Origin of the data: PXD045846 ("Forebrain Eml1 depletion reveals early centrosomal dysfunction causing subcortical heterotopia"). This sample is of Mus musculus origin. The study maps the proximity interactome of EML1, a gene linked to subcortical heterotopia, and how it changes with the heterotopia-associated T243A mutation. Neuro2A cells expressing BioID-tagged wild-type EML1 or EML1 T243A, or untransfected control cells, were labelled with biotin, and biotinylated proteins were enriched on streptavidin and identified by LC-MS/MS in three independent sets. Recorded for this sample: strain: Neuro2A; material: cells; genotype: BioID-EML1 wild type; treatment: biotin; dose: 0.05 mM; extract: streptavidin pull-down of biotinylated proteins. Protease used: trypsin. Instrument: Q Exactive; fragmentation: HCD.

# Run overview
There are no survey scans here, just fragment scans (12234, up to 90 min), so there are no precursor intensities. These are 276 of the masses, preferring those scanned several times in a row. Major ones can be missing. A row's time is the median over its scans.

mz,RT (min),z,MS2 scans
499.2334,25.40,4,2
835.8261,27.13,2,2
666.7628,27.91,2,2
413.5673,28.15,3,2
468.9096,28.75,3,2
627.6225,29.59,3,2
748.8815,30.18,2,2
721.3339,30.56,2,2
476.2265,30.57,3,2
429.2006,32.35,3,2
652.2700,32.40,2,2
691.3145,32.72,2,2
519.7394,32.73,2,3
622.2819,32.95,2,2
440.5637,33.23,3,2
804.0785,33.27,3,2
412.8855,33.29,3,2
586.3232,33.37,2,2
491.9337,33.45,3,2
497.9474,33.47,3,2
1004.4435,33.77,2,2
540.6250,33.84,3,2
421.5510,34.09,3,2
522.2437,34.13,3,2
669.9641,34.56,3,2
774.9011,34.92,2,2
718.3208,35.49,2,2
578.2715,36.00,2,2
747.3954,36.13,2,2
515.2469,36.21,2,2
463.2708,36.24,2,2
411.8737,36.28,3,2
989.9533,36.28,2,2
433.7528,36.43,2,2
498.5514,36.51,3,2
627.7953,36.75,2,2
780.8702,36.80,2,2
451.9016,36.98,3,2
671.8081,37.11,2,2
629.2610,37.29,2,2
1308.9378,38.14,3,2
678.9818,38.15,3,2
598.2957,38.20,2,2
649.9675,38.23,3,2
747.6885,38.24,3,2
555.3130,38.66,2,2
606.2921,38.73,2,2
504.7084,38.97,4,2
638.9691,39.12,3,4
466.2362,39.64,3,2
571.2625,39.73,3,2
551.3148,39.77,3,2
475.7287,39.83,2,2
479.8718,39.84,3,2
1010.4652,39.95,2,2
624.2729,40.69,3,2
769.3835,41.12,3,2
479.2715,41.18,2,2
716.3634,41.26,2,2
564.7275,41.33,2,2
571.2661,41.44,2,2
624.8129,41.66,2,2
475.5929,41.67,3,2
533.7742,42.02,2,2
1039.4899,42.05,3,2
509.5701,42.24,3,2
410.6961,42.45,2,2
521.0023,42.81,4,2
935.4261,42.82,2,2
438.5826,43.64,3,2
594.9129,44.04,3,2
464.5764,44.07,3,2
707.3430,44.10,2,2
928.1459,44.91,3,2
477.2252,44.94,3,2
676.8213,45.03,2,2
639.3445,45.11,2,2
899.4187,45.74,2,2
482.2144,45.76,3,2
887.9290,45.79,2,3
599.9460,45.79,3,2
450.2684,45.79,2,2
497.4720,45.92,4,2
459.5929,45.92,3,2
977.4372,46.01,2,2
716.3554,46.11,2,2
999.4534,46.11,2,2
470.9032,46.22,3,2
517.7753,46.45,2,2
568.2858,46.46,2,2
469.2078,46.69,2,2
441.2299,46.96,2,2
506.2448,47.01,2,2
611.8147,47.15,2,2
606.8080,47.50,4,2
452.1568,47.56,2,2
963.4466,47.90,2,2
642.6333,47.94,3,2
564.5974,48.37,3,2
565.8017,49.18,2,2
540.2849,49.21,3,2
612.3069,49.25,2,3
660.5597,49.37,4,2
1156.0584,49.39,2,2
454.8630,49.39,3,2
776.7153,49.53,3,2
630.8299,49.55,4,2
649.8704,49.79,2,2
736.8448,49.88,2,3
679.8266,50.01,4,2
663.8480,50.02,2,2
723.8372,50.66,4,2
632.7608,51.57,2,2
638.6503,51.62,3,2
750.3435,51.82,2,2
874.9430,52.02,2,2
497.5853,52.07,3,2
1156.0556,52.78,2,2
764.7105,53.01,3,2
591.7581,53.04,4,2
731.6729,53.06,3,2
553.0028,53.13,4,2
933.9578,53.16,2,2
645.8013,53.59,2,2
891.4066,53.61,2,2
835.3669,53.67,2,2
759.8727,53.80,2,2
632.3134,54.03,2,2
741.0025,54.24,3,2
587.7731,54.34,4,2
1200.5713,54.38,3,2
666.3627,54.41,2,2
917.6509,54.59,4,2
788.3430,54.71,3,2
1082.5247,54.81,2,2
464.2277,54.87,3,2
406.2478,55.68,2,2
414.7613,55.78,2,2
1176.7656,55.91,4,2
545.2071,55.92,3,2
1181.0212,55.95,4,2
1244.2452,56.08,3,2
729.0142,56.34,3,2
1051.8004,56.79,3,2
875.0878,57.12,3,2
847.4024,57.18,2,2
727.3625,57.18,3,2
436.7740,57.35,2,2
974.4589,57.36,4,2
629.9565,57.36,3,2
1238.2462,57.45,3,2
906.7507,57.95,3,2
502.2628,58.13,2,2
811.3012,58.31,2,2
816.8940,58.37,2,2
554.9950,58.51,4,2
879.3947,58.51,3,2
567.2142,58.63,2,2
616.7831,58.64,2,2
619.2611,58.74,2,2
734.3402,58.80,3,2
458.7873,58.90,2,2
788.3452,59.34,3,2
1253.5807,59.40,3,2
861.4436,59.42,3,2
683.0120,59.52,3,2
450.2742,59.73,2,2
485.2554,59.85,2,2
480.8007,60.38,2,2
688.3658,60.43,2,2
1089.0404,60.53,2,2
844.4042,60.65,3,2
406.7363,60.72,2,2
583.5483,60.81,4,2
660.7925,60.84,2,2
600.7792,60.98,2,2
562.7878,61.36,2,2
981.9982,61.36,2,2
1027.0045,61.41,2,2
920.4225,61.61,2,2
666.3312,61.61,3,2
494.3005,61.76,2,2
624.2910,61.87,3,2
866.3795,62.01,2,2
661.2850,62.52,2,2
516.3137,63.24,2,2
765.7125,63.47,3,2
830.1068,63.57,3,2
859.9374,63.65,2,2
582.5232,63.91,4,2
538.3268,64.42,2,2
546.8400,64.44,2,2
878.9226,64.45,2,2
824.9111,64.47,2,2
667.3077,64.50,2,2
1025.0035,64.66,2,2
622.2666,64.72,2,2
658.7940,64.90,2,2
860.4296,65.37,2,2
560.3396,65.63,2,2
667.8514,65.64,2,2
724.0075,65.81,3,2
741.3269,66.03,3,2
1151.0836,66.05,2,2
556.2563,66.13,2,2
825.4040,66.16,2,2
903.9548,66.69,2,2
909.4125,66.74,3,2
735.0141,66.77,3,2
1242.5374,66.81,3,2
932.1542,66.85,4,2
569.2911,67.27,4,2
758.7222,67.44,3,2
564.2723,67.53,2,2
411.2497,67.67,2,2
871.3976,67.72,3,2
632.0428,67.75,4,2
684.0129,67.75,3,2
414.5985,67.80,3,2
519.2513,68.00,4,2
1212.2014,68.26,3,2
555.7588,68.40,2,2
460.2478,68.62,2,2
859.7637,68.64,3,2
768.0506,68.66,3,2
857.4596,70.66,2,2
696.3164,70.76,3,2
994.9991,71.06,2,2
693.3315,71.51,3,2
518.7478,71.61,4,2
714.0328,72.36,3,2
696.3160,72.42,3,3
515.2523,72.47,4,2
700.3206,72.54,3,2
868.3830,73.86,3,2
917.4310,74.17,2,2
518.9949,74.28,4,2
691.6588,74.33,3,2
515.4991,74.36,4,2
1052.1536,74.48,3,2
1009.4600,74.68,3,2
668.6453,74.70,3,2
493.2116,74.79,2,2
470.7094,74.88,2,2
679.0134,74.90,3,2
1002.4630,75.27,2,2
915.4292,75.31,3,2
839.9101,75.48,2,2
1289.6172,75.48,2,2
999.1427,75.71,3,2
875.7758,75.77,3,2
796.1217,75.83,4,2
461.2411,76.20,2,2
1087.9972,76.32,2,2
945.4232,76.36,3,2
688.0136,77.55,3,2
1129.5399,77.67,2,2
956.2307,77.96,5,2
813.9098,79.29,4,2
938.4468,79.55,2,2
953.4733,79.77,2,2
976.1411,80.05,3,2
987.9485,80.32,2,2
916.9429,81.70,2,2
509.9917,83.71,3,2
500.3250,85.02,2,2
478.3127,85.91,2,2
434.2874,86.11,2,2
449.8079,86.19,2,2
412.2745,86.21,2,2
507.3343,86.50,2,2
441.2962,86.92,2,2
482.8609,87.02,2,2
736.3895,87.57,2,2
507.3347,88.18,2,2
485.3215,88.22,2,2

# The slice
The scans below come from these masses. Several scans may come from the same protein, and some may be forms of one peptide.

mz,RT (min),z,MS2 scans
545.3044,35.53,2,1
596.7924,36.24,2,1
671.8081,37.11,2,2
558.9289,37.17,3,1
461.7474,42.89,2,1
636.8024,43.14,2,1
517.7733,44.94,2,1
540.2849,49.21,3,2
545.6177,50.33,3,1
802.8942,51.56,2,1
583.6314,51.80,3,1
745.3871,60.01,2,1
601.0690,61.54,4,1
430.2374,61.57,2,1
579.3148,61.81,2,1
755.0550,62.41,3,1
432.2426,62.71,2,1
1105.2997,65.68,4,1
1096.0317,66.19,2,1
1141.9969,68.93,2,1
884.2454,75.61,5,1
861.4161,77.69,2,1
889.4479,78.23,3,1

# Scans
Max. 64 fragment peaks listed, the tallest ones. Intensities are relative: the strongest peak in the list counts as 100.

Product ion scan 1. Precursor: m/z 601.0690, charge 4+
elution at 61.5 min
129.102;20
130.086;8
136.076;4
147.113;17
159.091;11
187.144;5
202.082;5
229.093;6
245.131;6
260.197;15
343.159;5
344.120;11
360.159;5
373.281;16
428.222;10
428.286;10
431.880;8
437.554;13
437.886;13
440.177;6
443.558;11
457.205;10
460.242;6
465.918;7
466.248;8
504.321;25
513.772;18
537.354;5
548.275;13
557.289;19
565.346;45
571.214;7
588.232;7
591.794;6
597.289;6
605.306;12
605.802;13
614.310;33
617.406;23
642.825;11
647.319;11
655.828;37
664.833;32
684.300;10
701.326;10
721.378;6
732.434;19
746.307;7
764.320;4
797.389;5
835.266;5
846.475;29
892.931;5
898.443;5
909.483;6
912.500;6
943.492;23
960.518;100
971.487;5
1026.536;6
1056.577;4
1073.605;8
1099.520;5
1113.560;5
Ions assigned: 129.102 (y1-18) | 130.086 (y1-17) | 136.076 (immonium Y) | 147.113 (y1) | 187.144 (y3(2+)) | 202.082 (NS internal) | 229.093 (NN internal) | 245.131 (IM internal) | 260.197 (y2) | 343.159 (NDI internal) | 344.120 (NND internal) | 360.159 (DIM internal) | 373.281 (y3) | 428.286 (b4) | 443.558 (b12(3+)) | 457.205 (LNND internal) | 504.321 (y4) | 513.772 (b9(2+)) | 537.354 (a5) | 557.289 (b10(2+)) | 565.346 (b5) | 605.306 (b11-18(2+)) | 605.802 (b11-17(2+)) | 614.310 (b11(2+)) | 617.406 (y5) | 655.828 (b12-18(2+)) | 664.833 (b12(2+)) | 721.378 (b13(2+)) | 732.434 (y6) | 846.475 (y7) | 892.931 (b16(2+)) | 912.500 (b8) | 943.492 (y8-17) | 960.518 (y8) | 1026.536 (b9) | 1056.577 (y9-17) | 1073.605 (y9) | 1113.560 (b10)
Top candidate: KSIVHPSYNSNTLNNDIMLIK 99%
Source protein: Serine protease 1 (PRSS1, P00760, Bos taurus), a common contaminant

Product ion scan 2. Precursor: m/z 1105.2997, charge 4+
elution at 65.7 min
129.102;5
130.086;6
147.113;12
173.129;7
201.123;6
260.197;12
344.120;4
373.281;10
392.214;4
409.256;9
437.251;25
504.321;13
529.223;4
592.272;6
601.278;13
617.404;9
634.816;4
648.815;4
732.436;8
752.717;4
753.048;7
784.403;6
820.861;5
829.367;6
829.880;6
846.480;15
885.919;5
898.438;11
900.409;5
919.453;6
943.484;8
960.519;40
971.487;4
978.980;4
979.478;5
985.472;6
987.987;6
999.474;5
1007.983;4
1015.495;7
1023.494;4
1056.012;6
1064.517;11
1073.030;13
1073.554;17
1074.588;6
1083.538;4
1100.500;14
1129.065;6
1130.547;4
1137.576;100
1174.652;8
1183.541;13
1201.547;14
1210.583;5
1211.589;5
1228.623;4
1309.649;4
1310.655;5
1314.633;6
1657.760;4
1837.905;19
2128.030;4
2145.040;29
Ions assigned: 129.102 (y1-18) | 130.086 (y1-17) | 147.113 (y1) | 173.129 (IS-28 internal) | 201.123 (IS internal) | 260.197 (y2) | 344.120 (NND internal) | 373.281 (y3) | 437.251 (SIVH internal) | 504.321 (y4) | 529.223 (b5) | 617.404 (y5) | 732.436 (y6) | 846.480 (y7) | 919.453 (y16(2+)) | 943.484 (y8-17) | 960.519 (y8) | 978.980 (y17-18(2+)) | 979.478 (y17-17(2+)) | 987.987 (y17(2+)) | 1064.517 (b20-17(2+)) | 1073.030 (b20(2+)) | 1083.538 (b10) | 1129.065 (y20-17(2+)) | 1137.576 (y20(2+)) | 1174.652 (y10) | 1837.905 (y16) | 2128.030 (b20-17) | 2145.040 (b20)
Top candidate: LGEDNINVVEGNEQFISASKSIVHPSYNSN(+0.98)TLNNDIMLIK 45%; or LGEDNINVVEGNEQFISASKSIVHPSYN(+0.98)SNTLNNDIMLIK 35%
The doubt is over which residue is modified.
Source protein: Serine protease 1 (PRSS1, P00760, Bos taurus), a common contaminant

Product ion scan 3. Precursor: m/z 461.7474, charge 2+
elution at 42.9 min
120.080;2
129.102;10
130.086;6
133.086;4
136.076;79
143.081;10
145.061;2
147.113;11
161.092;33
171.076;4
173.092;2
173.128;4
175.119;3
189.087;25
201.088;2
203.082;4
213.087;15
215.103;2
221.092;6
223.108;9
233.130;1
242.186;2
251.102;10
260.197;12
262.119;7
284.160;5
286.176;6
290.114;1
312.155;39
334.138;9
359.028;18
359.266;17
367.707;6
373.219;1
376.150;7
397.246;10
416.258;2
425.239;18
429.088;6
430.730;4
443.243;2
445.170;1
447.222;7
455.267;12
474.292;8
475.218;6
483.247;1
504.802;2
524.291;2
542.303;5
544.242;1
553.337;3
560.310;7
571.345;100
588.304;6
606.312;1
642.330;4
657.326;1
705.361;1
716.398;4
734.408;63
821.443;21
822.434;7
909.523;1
Ions assigned: 129.102 (y1-18) | 130.086 (y1-17) | 136.076 (immonium Y) | 147.113 (y1) | 161.092 (a2) | 171.076 (b2-18) | 189.087 (b2) | 213.087 (PD internal) | 215.103 (DV internal) | 223.108 (SY-28 internal) | 242.186 (y2-18) | 251.102 (SY internal) | 260.197 (y2) | 286.176 (y5(2+)) | 312.155 (PDV internal) | 334.138 (b3-18) | 359.266 (y3) | 367.707 (y6(2+)) | 376.150 (YPD internal) | 425.239 (PDVL internal) | 474.292 (y4) | 475.218 (YPDV internal) | 553.337 (y5-18) | 571.345 (y5) | 716.398 (y6-18) | 734.408 (y6) | 821.443 (y7)
Top candidate: TSYPDVLK 99%
Source protein: Serine protease 1 (PRSS1, P00760, Bos taurus), a common contaminant

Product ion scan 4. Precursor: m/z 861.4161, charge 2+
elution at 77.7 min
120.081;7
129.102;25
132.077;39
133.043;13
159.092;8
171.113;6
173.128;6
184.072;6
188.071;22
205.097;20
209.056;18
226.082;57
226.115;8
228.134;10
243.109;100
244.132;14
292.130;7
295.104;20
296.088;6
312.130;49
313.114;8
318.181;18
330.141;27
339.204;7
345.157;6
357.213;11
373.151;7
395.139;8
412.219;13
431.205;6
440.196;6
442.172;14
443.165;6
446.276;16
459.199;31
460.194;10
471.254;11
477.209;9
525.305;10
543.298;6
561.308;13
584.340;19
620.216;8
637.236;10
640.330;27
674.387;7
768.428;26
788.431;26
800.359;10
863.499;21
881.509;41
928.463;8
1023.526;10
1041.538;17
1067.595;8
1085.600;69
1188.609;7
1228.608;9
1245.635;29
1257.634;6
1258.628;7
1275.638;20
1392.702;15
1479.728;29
Ions assigned: 120.081 (immonium F) | 133.043 (immonium C(cam)) | 159.092 (immonium W) | 205.097 (y1) | 226.082 (b2-17) | 228.134 (NL internal) | 243.109 (b2) | 312.130 (b3-18) | 313.114 (b3-17) | 318.181 (y2) | 330.141 (b3) | 357.213 (LDK internal) | 395.139 (SFC(+57.02) internal) | 412.219 (PTVN internal) | 446.276 (y3) | 459.199 (b4-18) | 471.254 (NLDK internal) | 477.209 (b4) | 525.305 (PTVNL internal) | 543.298 (y9(2+)) | 561.308 (y4) | 620.216 (b5-17) | 637.236 (b5) | 640.330 (PTVNLD internal) | 674.387 (y5) | 788.431 (y6) | 1067.595 (y9-18) | 1085.600 (y9) | 1228.608 (y10-17) | 1245.635 (y10) | 1392.702 (y11) | 1479.728 (y12)
Top candidate: NQSFC(+57.02)PTVNLDKLW 99%
Source protein: Large ribosomal subunit protein uL15 (Rpl27a, P14115)

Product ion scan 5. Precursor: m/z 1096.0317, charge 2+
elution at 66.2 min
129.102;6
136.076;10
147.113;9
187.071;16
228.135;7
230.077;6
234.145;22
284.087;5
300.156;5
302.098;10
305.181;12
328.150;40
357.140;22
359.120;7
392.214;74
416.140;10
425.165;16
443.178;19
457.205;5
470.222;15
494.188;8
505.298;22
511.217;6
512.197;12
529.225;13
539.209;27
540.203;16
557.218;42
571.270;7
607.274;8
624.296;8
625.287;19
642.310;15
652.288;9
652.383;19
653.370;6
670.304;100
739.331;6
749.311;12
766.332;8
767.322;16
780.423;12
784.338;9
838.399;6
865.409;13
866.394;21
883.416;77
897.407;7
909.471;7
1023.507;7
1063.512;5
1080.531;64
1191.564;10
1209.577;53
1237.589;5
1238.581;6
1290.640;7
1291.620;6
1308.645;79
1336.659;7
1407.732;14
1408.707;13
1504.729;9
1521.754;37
Ions assigned: nothing assigned
Top candidate: unidentified

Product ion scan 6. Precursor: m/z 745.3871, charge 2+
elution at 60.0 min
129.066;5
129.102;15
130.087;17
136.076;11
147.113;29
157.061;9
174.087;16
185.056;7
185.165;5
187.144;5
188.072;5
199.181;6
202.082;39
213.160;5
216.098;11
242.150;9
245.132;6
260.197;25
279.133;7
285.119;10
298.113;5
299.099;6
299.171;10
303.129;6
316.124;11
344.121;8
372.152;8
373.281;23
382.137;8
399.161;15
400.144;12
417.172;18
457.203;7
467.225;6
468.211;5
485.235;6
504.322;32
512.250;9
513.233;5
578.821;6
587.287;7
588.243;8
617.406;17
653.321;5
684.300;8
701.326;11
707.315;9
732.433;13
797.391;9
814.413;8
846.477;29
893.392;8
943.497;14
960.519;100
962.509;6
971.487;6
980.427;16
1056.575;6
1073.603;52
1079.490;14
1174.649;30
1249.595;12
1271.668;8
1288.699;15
Compared with scan 1, the neutral mass is about 911.49 Da lighter. Recurring here: scan 1's y2, y3, y4, y5, y6, y7, y8 and y9.
Ions assigned: 129.102 (y1-18) | 130.087 (y1-17) | 147.113 (y1) | 174.087 (a2) | 185.056 (b2-17) | 202.082 (b2) | 216.098 (NT internal) | 245.132 (IM internal) | 260.197 (y2) | 285.119 (SNT-18 internal) | 298.113 (b3-18) | 299.099 (b3-17) | 303.129 (SNT internal) | 316.124 (b3) | 344.121 (NND internal) | 373.281 (y3) | 399.161 (b4-18) | 400.144 (b4-17) | 417.172 (b4) | 457.203 (LNND internal) | 504.322 (y4) | 512.250 (b5-18) | 513.233 (b5-17) | 578.821 (y10-18(2+)) | 617.406 (y5) | 732.433 (y6) | 846.477 (y7) | 943.497 (y8-17) | 960.519 (y8) | 1056.575 (y9-17) | 1073.603 (y9) | 1174.649 (y10) | 1271.668 (y11-17) | 1288.699 (y11)
Top candidate: NSNTLNNDIMLIK 99%
Source protein: Serine protease 1 (PRSS1, P00760, Bos taurus), a common contaminant

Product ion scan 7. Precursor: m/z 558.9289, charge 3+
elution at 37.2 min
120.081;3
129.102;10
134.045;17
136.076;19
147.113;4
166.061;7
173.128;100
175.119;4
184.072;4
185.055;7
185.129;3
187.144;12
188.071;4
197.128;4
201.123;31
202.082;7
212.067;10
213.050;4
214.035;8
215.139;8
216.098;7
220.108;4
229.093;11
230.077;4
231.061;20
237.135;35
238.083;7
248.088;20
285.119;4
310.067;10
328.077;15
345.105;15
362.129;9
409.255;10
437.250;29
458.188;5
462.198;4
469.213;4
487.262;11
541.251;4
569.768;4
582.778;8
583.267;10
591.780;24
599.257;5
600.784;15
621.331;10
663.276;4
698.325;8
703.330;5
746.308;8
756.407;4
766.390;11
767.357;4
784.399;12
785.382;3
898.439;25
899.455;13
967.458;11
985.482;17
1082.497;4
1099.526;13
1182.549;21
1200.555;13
Ions assigned: 134.045 (y1) | 136.076 (immonium Y) | 173.128 (a2) | 184.072 (NS-18 internal) | 187.144 (TL-28 internal) | 197.128 (TL-18 internal) | 201.123 (b2) | 202.082 (NS internal) | 215.139 (TL internal) | 216.098 (NT internal) | 229.093 (NN internal) | 230.077 (y2-18) | 231.061 (y2-17) | 237.135 (VH internal) | 248.088 (y2) | 345.105 (y3-17) | 362.129 (y3) | 409.255 (a4) | 437.250 (b4) | 458.188 (y4-17) | 462.198 (PSYN internal) | 541.251 (b10-18(2+)) | 591.780 (b11-18(2+)) | 600.784 (b11(2+)) | 621.331 (b6) | 663.276 (PSYNSN internal) | 756.407 (a7) | 766.390 (b7-18) | 784.399 (b7) | 898.439 (b8) | 967.458 (b9-18) | 985.482 (b9) | 1082.497 (b10-17) | 1099.526 (b10) | 1182.549 (b11-18) | 1200.555 (b11)
Top candidate: SIVHPSYNSNTLNND 99%
Source protein: Serine protease 1 (PRSS1, P00760, Bos taurus), a common contaminant

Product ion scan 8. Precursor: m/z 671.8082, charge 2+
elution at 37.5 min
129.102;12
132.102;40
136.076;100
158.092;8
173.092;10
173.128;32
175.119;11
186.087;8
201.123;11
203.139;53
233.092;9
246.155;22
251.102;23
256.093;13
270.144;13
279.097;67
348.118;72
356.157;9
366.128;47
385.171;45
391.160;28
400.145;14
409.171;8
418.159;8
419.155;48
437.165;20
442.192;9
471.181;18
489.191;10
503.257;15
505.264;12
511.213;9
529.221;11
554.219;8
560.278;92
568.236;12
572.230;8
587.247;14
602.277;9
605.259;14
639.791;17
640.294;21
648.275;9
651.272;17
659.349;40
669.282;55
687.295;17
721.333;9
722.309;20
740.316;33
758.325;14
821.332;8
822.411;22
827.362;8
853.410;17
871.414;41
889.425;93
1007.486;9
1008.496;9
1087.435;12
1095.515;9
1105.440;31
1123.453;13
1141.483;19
Ions assigned: nothing assigned
Top candidate: no reliable match

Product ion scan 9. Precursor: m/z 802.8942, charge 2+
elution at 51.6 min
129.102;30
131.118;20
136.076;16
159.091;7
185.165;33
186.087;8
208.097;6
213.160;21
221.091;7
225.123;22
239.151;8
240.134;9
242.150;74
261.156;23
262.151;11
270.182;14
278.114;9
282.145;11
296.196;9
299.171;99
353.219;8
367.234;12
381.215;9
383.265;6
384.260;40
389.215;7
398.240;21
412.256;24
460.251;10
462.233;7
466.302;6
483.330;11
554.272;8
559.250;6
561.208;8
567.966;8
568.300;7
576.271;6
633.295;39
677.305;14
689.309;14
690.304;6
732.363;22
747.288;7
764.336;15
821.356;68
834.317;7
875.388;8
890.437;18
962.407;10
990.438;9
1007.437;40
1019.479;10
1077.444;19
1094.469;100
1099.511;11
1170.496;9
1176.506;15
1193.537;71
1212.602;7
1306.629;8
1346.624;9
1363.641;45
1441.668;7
Ions assigned: 159.091 (immonium W) | 185.165 (IV-28 internal) | 186.087 (QG internal) | 213.160 (IV internal) | 225.123 (b2-17) | 242.150 (b2) | 261.156 (y2) | 270.182 (GIV internal) | 282.145 (b3-17) | 299.171 (b3) | 384.260 (a4) | 389.215 (y3) | 398.240 (QGIV internal) | 412.256 (b4) | 460.251 (y4) | 677.305 (y6) | 764.336 (y7) | 821.356 (y8) | 1007.437 (y9) | 1077.444 (y10-17) | 1094.469 (y10) | 1176.506 (y11-17) | 1193.537 (y11) | 1306.629 (y12) | 1346.624 (y13-17) | 1363.641 (y13)
Top candidate: LQGIVSWGSGC(+57.02)AQKN 99%
Source protein: Serine protease 1 (PRSS1, P00760, Bos taurus), a common contaminant

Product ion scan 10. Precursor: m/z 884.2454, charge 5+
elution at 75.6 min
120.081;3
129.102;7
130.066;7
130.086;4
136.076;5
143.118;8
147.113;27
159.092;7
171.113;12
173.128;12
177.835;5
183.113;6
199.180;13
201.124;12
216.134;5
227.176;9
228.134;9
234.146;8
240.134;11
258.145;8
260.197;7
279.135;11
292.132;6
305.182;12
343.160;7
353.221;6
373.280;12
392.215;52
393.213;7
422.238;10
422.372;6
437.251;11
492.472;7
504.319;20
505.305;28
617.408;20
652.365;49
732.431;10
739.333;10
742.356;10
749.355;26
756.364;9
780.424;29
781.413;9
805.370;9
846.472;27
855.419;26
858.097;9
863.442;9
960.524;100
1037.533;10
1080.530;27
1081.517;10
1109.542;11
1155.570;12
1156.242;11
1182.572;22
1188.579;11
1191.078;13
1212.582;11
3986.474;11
Relative to scan 1, the neutral mass is about 2015.94 Da heavier. The peaks in common include that scan's y1, y2, y3, y4, y5, y6, y7 and y8.
Ions assigned: 120.081 (immonium F) | 129.102 (y1-18) | 130.086 (y1-17) | 136.076 (immonium Y) | 143.118 (a2) | 147.113 (y1) | 171.113 (b2) | 260.197 (y2) | 343.160 (DNI internal) | 373.280 (y3) | 437.251 (SIVH internal) | 504.319 (y4) | 617.408 (y5) | 732.431 (y6) | 739.333 (b7-17) | 756.364 (b7) | 846.472 (y7) | 855.419 (b8) | 960.524 (y8)
Top candidate: LGEDNINVVEGNEQFISASKSIVHPSYNSNTLNNDIMLIK 90%
Source protein: Serine protease 1 (PRSS1, P00760, Bos taurus), a common contaminant

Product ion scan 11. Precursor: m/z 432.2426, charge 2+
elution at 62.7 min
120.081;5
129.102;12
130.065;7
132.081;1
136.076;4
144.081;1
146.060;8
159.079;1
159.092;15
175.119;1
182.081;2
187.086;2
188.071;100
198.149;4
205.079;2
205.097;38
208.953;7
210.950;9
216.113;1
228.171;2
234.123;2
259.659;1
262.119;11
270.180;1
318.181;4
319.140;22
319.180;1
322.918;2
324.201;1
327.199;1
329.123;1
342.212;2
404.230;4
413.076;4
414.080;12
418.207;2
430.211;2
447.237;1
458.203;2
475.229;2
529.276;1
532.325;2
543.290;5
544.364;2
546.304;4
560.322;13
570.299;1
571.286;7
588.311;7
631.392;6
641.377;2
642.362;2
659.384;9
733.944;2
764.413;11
Ions assigned: 120.081 (immonium F) | 159.092 (immonium W) | 187.086 (y1-18) | 205.097 (y1) | 228.171 (b2) | 318.181 (y2) | 319.140 (NFG internal) | 324.201 (b3-18) | 342.212 (b3) | 447.237 (KNFG internal) | 529.276 (b5-17) | 546.304 (b5) | 631.392 (a6) | 641.377 (b6-18) | 642.362 (b6-17) | 659.384 (b6) | 764.413 (y6)
Top candidate: VKNFGIW 98%
Source protein: Large ribosomal subunit protein eL20 (Rpl18a, P62717)

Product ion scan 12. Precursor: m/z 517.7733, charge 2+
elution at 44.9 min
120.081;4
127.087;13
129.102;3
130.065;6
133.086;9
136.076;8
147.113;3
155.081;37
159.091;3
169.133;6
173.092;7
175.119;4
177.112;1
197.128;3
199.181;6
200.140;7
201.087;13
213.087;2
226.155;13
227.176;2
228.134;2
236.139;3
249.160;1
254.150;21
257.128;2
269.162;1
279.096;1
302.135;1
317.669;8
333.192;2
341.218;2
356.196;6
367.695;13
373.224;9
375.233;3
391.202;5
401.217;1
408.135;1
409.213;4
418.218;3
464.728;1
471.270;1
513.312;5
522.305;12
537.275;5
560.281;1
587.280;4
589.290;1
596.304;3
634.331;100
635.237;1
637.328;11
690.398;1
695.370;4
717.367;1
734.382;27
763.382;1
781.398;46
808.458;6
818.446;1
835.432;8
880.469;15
Ions assigned: nothing assigned
Top candidate: unknown
Some peaks fit a peptide that may have been co-isolated: AETPDFSIR (2+, m/z 518.26): 175.119 (y1) | 201.087 (b2) | 302.135 (b3) | 375.233 (y3) | 522.305 (y4) | 637.328 (y5) | 734.382 (y6) | 835.432 (y7)

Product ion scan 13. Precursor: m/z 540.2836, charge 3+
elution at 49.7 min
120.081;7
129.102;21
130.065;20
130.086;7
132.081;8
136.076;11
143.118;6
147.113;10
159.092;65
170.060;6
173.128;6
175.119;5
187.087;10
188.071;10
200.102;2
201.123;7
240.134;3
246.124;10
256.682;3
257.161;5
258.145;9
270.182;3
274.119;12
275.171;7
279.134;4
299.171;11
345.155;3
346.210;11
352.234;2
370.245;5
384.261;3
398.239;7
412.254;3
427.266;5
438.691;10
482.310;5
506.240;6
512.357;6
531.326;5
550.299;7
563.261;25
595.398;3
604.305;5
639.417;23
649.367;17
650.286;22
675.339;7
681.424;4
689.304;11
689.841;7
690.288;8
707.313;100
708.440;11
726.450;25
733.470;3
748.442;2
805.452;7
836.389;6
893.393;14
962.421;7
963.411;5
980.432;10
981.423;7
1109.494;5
Ions assigned: 129.102 (y1-18) | 130.086 (y1-17) | 147.113 (y1) | 159.092 (immonium W) | 200.102 (AQ internal) | 246.124 (SW-28 internal) | 257.161 (y2-18) | 258.145 (y2-17) | 270.182 (GIV internal) | 274.119 (SW internal) | 275.171 (y2) | 299.171 (LQG internal) | 345.155 (y7-18(2+)) | 346.210 (y3) | 352.234 (b3-18) | 370.245 (b3) | 398.239 (QGIV internal) | 412.254 (LQGI internal) | 427.266 (b4) | 438.691 (y8-17(2+)) | 506.240 (y4) | 563.261 (y5) | 639.417 (b6) | 650.286 (y6) | 689.304 (y7-18) | 690.288 (y7-17) | 707.313 (y7) | 708.440 (b7-18) | 726.450 (b7) | 893.393 (y8) | 962.421 (y9-18) | 980.432 (y9)
Top candidate: KLQGIVSWGSGC(+57.02)AQK 99%
Source protein: Serine protease 1 (PRSS1, P00760, Bos taurus), a common contaminant

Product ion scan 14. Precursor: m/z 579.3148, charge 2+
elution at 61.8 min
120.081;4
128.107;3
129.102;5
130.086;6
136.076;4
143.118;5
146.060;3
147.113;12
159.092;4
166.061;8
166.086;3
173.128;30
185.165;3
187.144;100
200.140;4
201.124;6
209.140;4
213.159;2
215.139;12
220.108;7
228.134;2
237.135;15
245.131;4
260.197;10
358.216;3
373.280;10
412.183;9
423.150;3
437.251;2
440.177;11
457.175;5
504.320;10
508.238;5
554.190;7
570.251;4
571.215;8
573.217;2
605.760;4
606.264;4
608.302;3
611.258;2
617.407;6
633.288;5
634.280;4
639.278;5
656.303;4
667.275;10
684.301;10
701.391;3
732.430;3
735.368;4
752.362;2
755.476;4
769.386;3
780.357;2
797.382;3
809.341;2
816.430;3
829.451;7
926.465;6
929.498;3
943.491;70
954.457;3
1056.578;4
Ions assigned: 129.102 (y1-18) | 130.086 (y1-17) | 147.113 (y1) | 187.144 (a2) | 200.140 (LN-28 internal) | 215.139 (b2) | 228.134 (LN internal) | 245.131 (IM internal) | 260.197 (y2) | 358.216 (IML internal) | 373.280 (y3) | 440.177 (LNN(-17.03)D internal) | 457.175 (N(-17.03)DIM internal) | 504.320 (y4) | 617.407 (y5) | 732.430 (y6) | 829.451 (y7) | 926.465 (y8-17) | 943.491 (y8) | 1056.578 (y9)
Top candidate: TLNN(-17.03)DIMLIK 35%; or TLNN(-17.03)DIMLLK 35%
Mass alone cannot separate the I and L versions.
Source protein: Serine protease 1 (PRSS1, P00760, Bos taurus) (or a close relative), a common contaminant, if the peptide is right

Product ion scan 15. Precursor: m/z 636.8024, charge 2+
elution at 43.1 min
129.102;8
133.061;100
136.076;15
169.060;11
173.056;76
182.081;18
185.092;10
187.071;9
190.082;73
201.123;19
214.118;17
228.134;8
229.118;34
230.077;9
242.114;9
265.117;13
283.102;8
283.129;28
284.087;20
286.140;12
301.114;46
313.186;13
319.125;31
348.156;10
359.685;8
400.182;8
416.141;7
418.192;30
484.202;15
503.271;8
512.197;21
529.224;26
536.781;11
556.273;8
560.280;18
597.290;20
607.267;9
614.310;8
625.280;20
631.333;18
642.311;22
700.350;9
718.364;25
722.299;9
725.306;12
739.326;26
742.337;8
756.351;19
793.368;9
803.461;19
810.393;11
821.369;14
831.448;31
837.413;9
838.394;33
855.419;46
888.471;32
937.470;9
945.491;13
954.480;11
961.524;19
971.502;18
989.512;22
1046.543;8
Ions assigned: 133.061 (y1) | 169.060 (GE-18 internal) | 173.056 (y2-17) | 187.071 (GE internal) | 190.082 (y2) | 201.123 (VE-28 internal) | 214.118 (NV internal) | 228.134 (NI internal) | 229.118 (VE internal) | 230.077 (DN internal) | 286.140 (VEG internal) | 301.114 (y3-18) | 313.186 (NVV internal) | 319.125 (y3) | 400.182 (y4-18) | 416.141 (GEDN internal) | 418.192 (y4) | 512.197 (b5-17) | 529.224 (b5) | 614.310 (a6) | 625.280 (b6-17) | 642.311 (b6) | 739.326 (b7-17) | 756.351 (b7) | 837.413 (b8-18) | 838.394 (b8-17) | 855.419 (b8) | 954.480 (b9)
Top candidate: LGEDNINVVEGN 90%
Source protein: Serine protease 1 (PRSS1, P00760, Bos taurus), a common contaminant

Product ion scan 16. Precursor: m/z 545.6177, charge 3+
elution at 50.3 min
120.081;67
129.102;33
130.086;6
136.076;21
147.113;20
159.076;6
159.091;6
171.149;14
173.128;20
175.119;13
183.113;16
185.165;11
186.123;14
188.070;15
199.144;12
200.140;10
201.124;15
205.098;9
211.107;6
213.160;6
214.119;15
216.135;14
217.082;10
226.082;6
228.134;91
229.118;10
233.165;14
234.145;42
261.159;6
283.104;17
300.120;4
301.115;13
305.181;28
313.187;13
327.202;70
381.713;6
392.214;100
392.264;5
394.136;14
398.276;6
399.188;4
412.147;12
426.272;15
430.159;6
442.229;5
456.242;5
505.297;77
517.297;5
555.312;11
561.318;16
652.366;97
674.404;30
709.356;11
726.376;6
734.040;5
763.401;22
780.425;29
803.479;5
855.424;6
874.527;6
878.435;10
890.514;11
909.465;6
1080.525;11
Ions assigned: 120.081 (immonium F) | 129.102 (y1-18) | 130.086 (y1-17) | 147.113 (y1) | 159.076 (SA internal) | 171.149 (VV-28 internal) | 173.128 (IS-28 internal) | 183.113 (IS-18 internal) | 186.123 (NV-28 internal) | 199.144 (VV internal) | 200.140 (a2) | 201.124 (IS internal) | 211.107 (b2-17) | 214.119 (NV internal) | 216.135 (y2-18) | 228.134 (b2) | 229.118 (VE internal) | 233.165 (FI-28 internal) | 234.145 (y2) | 261.159 (FI internal) | 283.104 (EGN-18 internal) | 301.115 (EGN internal) | 305.181 (y3) | 313.187 (NVV internal) | 327.202 (b3) | 381.713 (y7-18(2+)) | 392.214 (y4) | 398.276 (a4) | 426.272 (b4) | 430.159 (EGNE internal) | 442.229 (NVVE internal) | 505.297 (y5) | 555.312 (b5) | 652.366 (y6) | 709.356 (b7-17) | 726.376 (b7) | 763.401 (y7-17) | 780.425 (y7) | 855.424 (b8) | 909.465 (y8) | 1080.525 (y10)
Top candidate: INVVEGNEQFISASK 99%
Source protein: Serine protease 1 (PRSS1, P00760, Bos taurus), a common contaminant

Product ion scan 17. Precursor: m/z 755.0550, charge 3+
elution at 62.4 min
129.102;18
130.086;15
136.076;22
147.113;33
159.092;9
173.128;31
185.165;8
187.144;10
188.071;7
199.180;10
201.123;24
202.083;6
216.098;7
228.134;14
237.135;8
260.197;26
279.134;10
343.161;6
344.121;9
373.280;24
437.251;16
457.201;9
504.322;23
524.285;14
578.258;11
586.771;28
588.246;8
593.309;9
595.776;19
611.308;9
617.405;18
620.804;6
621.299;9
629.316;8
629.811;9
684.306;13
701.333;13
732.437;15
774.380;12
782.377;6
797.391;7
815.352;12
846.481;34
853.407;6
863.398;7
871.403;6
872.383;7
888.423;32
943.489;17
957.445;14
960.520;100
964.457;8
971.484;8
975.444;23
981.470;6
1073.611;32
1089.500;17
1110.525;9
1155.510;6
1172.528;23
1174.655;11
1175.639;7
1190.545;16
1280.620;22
Compared with scan 6, this peptide measures about 773.38 Da heavier. Recurring here: scan 6's y3, y4, y5, y6, y7, y8, y9 and y10. Moved by the same mass: that scan's b2 to 975.444 (b9 here), b3 to 1089.500 (b10 here), b4 to 1190.545 (b11 here).
Ions assigned: 129.102 (y1-18) | 130.086 (y1-17) | 136.076 (immonium Y) | 147.113 (y1) | 173.128 (a2) | 187.144 (y3(2+)) | 201.123 (b2) | 202.083 (NS internal) | 216.098 (NT internal) | 228.134 (LN internal) | 237.135 (VH internal) | 260.197 (y2) | 343.161 (NDI internal) | 344.121 (NND internal) | 373.280 (y3) | 437.251 (b4) | 457.201 (LNND internal) | 504.322 (y4) | 524.285 (b5) | 586.771 (b11-18(2+)) | 593.309 (b6-18) | 595.776 (b11(2+)) | 611.308 (b6) | 617.405 (y5) | 732.437 (y6) | 774.380 (b7) | 815.352 (b15-17(2+)) | 846.481 (y7) | 871.403 (b8-17) | 888.423 (b8) | 943.489 (y8-17) | 957.445 (b9-18) | 960.520 (y8) | 975.444 (b9) | 1073.611 (y9) | 1089.500 (b10) | 1172.528 (b11-18) | 1174.655 (y10) | 1190.545 (b11)
Top candidate: SIVHSSYNSNTLNNDIMLIK 75%

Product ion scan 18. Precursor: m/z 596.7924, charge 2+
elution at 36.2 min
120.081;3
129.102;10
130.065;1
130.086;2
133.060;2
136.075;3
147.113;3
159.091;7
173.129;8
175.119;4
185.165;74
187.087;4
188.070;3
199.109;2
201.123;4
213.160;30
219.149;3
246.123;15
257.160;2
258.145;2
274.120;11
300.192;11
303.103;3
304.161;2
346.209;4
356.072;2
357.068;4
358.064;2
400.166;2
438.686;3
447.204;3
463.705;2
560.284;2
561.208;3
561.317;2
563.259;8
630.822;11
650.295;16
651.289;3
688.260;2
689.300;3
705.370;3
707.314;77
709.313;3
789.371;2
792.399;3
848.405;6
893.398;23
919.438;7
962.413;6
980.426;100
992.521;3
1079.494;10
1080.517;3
Against scan 13, the neutral mass is about 426.26 Da lighter. Shared peaks include scan 13's y1, y3, y5, y6, y7, y8 and y9. Moved by the same mass: that scan's b6 to 213.160 (b2 here), b7 to 300.192 (b3 here).
Ions assigned: 129.102 (y1-18) | 130.086 (y1-17) | 147.113 (y1) | 159.091 (immonium W) | 185.165 (a2) | 213.160 (b2) | 246.123 (SW-28 internal) | 257.160 (y2-18) | 258.145 (y2-17) | 274.120 (SW internal) | 300.192 (b3) | 346.209 (y3) | 438.686 (y8-17(2+)) | 447.204 (y8(2+)) | 563.259 (y5) | 650.295 (y6) | 689.300 (y7-18) | 707.314 (y7) | 893.398 (y8) | 962.413 (y9-18) | 980.426 (y9) | 1079.494 (y10)
Top candidate: IVSWGSGC(+57.02)AQK 99%
Source protein: Serine protease 1 (PRSS1, P00760, Bos taurus), a common contaminant

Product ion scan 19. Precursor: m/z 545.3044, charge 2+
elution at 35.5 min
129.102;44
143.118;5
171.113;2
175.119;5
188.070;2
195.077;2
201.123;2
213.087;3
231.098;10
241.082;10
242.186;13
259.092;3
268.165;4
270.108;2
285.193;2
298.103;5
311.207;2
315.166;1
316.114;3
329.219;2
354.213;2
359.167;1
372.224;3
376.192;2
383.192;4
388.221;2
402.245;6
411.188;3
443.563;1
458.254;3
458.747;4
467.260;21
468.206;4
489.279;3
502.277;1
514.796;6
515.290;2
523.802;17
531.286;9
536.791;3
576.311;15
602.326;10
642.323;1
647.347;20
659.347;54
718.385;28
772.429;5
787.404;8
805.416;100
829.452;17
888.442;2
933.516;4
Ions assigned: 129.102 (a1) | 175.119 (y1) | 201.123 (SL internal) | 268.165 (b2-17) | 285.193 (b2) | 315.166 (SLN internal) | 354.213 (b3-18) | 359.167 (y3-17) | 372.224 (b3) | 376.192 (y3) | 458.747 (y9-17(2+)) | 467.260 (y9(2+)) | 489.279 (y4) | 536.791 (prec-17(2+)) | 576.311 (y5) | 647.347 (y6) | 718.385 (y7) | 787.404 (y8-18) | 805.416 (y8) | 933.516 (y9)
Top candidate: (+43.01)-LKSAASLNSR 85%
Source protein: Serine protease 1 (PRSS1, P00760, Bos taurus), a common contaminant

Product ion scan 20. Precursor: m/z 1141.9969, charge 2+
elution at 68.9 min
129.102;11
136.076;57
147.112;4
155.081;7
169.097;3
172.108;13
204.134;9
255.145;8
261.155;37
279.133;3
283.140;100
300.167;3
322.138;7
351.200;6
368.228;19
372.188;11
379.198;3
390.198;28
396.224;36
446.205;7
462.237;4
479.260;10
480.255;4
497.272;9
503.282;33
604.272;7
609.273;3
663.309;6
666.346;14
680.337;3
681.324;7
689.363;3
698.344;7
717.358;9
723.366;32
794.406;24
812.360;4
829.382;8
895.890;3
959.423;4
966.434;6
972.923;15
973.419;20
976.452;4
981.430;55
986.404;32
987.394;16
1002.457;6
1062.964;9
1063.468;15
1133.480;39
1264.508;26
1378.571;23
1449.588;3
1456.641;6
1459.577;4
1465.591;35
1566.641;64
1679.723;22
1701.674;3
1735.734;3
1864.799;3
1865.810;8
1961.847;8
Ions assigned: 129.102 (y1-18) | 136.076 (immonium Y) | 147.112 (y1) | 155.081 (PG internal) | 204.134 (y2) | 261.155 (y3) | 283.140 (PGQ internal) | 322.138 (b3) | 372.188 (y4-18) | 390.198 (y4) | 396.224 (PGQI internal) | 446.205 (YPGQ internal) | 497.272 (PGQIT internal) | 503.282 (y5) | 604.272 (b6) | 666.346 (y6) | 689.363 (a7) | 717.358 (b7) | 723.366 (y7) | 794.406 (y8) | 895.890 (y16-17(2+)) | 972.923 (y18-17(2+)) | 973.419 (y18-17(2+) M+1) | 981.430 (y18(2+)) | 1002.457 (b10-17) | 1062.964 (y19(2+)) | 1063.468 (y19(2+) M+1) | 1133.480 (prec-17(2+)) | 1378.571 (y12) | 1465.591 (y13) | 1566.641 (y14) | 1679.723 (y15) | 1864.799 (y17) | 1961.847 (y18)
Top candidate: SAYPGQITSNM(+31.99)FC(+57.02)AGYLEGGK 60%
Source protein: Serine protease 1 (PRSS1, P00760, Bos taurus), a common contaminant, if the peptide is right

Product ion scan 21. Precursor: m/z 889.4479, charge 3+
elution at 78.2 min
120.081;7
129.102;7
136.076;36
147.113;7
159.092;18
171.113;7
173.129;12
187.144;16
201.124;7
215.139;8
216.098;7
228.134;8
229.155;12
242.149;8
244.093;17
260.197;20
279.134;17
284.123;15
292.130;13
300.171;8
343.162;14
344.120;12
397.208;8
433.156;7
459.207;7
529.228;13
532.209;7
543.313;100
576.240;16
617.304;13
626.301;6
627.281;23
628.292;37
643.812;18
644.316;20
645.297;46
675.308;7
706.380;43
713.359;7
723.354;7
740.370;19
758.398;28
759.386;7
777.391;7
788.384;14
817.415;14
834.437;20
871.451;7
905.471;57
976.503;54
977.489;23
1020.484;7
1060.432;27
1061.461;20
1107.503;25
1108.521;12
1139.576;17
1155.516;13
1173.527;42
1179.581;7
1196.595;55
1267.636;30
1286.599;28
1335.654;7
Ions assigned: nothing assigned
Top candidate: unidentified

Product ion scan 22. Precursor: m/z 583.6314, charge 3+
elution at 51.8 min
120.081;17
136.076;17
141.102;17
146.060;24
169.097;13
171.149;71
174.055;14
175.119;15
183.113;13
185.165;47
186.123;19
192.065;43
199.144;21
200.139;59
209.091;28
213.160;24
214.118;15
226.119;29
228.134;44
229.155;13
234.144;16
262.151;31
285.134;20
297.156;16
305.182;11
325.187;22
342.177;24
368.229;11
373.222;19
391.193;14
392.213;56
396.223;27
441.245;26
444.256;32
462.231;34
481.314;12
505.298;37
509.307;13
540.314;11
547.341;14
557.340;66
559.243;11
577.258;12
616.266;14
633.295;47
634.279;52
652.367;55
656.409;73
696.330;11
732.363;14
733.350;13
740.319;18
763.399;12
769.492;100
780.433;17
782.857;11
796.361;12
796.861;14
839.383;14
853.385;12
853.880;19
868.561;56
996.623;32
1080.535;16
Compared with scan 16, the neutral mass is about 114.04 Da heavier. The peaks in common include scan 16's y2, y3, y4, y5, y6 and y10. Moved by the same mass: that scan's b2 to 342.177 (b3 here), b3 to 441.245 (b4 here), b4 to 540.314 (b5 here).
Ions assigned: 120.081 (immonium F) | 200.139 (a2) | 228.134 (b2) | 234.144 (y2) | 305.182 (y3) | 342.177 (b3) | 392.213 (y4) | 441.245 (b4) | 505.298 (y5) | 540.314 (b5) | 652.367 (y6) | 763.399 (y7-17) | 1080.535 (y10)
Top candidate: NINVVEGNEQFISASK 99%
Source protein: Serine protease 1 (PRSS1, P00760, Bos taurus), a common contaminant

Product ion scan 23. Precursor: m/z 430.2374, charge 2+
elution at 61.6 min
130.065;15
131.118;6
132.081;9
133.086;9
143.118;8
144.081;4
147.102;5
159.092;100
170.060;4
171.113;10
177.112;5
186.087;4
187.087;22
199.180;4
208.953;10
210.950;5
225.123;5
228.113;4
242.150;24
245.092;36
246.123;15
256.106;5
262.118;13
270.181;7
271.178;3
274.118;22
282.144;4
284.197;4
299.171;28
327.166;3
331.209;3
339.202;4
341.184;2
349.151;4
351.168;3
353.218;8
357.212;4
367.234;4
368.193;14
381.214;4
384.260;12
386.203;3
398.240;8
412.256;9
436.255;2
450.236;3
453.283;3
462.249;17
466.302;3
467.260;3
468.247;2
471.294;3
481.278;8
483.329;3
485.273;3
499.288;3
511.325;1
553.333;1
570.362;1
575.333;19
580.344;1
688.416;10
Compared with scan 9, this peptide measures about 745.31 Da lighter. Shared peaks include scan 9's b2, b3 and b4. Shifted by that mass: that scan's y9 to 262.118 (y2 here), y10 to 349.151 (y3 here).
Ions assigned: 159.092 (immonium W) | 225.123 (b2-17) | 242.150 (b2) | 262.118 (y2) | 270.181 (GIV internal) | 271.178 (a3) | 282.144 (b3-17) | 299.171 (b3) | 349.151 (y3) | 357.212 (GIVS internal) | 384.260 (a4) | 398.240 (QGIV internal) | 412.256 (b4) | 483.329 (a5) | 511.325 (b5) | 580.344 (b6-18)
Top candidate: LQGIVSWG 85%; or LQGLVSWG 5%; or IQGIVSWG 5%
Mass alone cannot separate the I and L versions.
Source protein: Serine protease 1 (PRSS1, P00760, Bos taurus) (or a close relative), a common contaminant

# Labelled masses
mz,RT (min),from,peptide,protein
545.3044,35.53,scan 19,(+43.01)-LKSAASLNSR,"PRSS1 of Bos taurus, a contaminant"
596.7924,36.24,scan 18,IVSWGSGC(+57.02)AQK,"PRSS1 of Bos taurus, a contaminant"
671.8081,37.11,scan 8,unassigned,-
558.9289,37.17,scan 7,SIVHPSYNSNTLNND,"PRSS1 of Bos taurus, a contaminant"
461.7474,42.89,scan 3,TSYPDVLK,"PRSS1 of Bos taurus, a contaminant"
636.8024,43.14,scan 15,LGEDNINVVEGN,"PRSS1 of Bos taurus, a contaminant"
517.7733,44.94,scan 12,unassigned,-
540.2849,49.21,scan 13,KLQGIVSWGSGC(+57.02)AQK,"PRSS1 of Bos taurus, a contaminant"
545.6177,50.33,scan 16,INVVEGNEQFISASK,"PRSS1 of Bos taurus, a contaminant"
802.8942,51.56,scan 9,LQGIVSWGSGC(+57.02)AQKN,"PRSS1 of Bos taurus, a contaminant"
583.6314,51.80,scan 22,NINVVEGNEQFISASK,"PRSS1 of Bos taurus, a contaminant"
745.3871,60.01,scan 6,NSNTLNNDIMLIK,"PRSS1 of Bos taurus, a contaminant"
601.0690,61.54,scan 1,KSIVHPSYNSNTLNNDIMLIK,"PRSS1 of Bos taurus, a contaminant"
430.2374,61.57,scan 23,LQGIVSWG,"PRSS1 of Bos taurus (or a close relative), a contaminant"
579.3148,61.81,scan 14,TLNN(-17.03)DIMLIK (only a guess),"PRSS1 of Bos taurus (or a close relative), a contaminant, if the peptide is right"
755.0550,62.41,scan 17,SIVHSSYNSNTLNNDIMLIK (uncertain),-
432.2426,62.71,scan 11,VKNFGIW,Rpl18a
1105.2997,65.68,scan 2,LGEDNINVVEGNEQFISASKSIVHPSYNSN(+0.98)TLNNDIMLIK (site uncertain),"PRSS1 of Bos taurus, a contaminant"
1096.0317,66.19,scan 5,unassigned,-
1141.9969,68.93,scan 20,SAYPGQITSNM(+31.99)FC(+57.02)AGYLEGGK (uncertain),"PRSS1 of Bos taurus, a contaminant, if the peptide is right"
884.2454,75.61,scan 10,LGEDNINVVEGNEQFISASKSIVHPSYNSNTLNNDIMLIK,"PRSS1 of Bos taurus, a contaminant"
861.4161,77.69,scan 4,NQSFC(+57.02)PTVNLDKLW,Rpl27a
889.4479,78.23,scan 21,unassigned,-

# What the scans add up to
- Scans 1, 2, 3, 6, 7, 9, 10, 13, 15, 16, 18, 19, 22 and 23: 13 peptides of Serine protease 1 (PRSS1, P00760, Bos taurus), a common contaminant. These scans cover residues 73-122, 152-159 and 209-224 of its 246 residues. 1 of the peptides could also come from a close relative. Scans 14 and 20 may belong here too.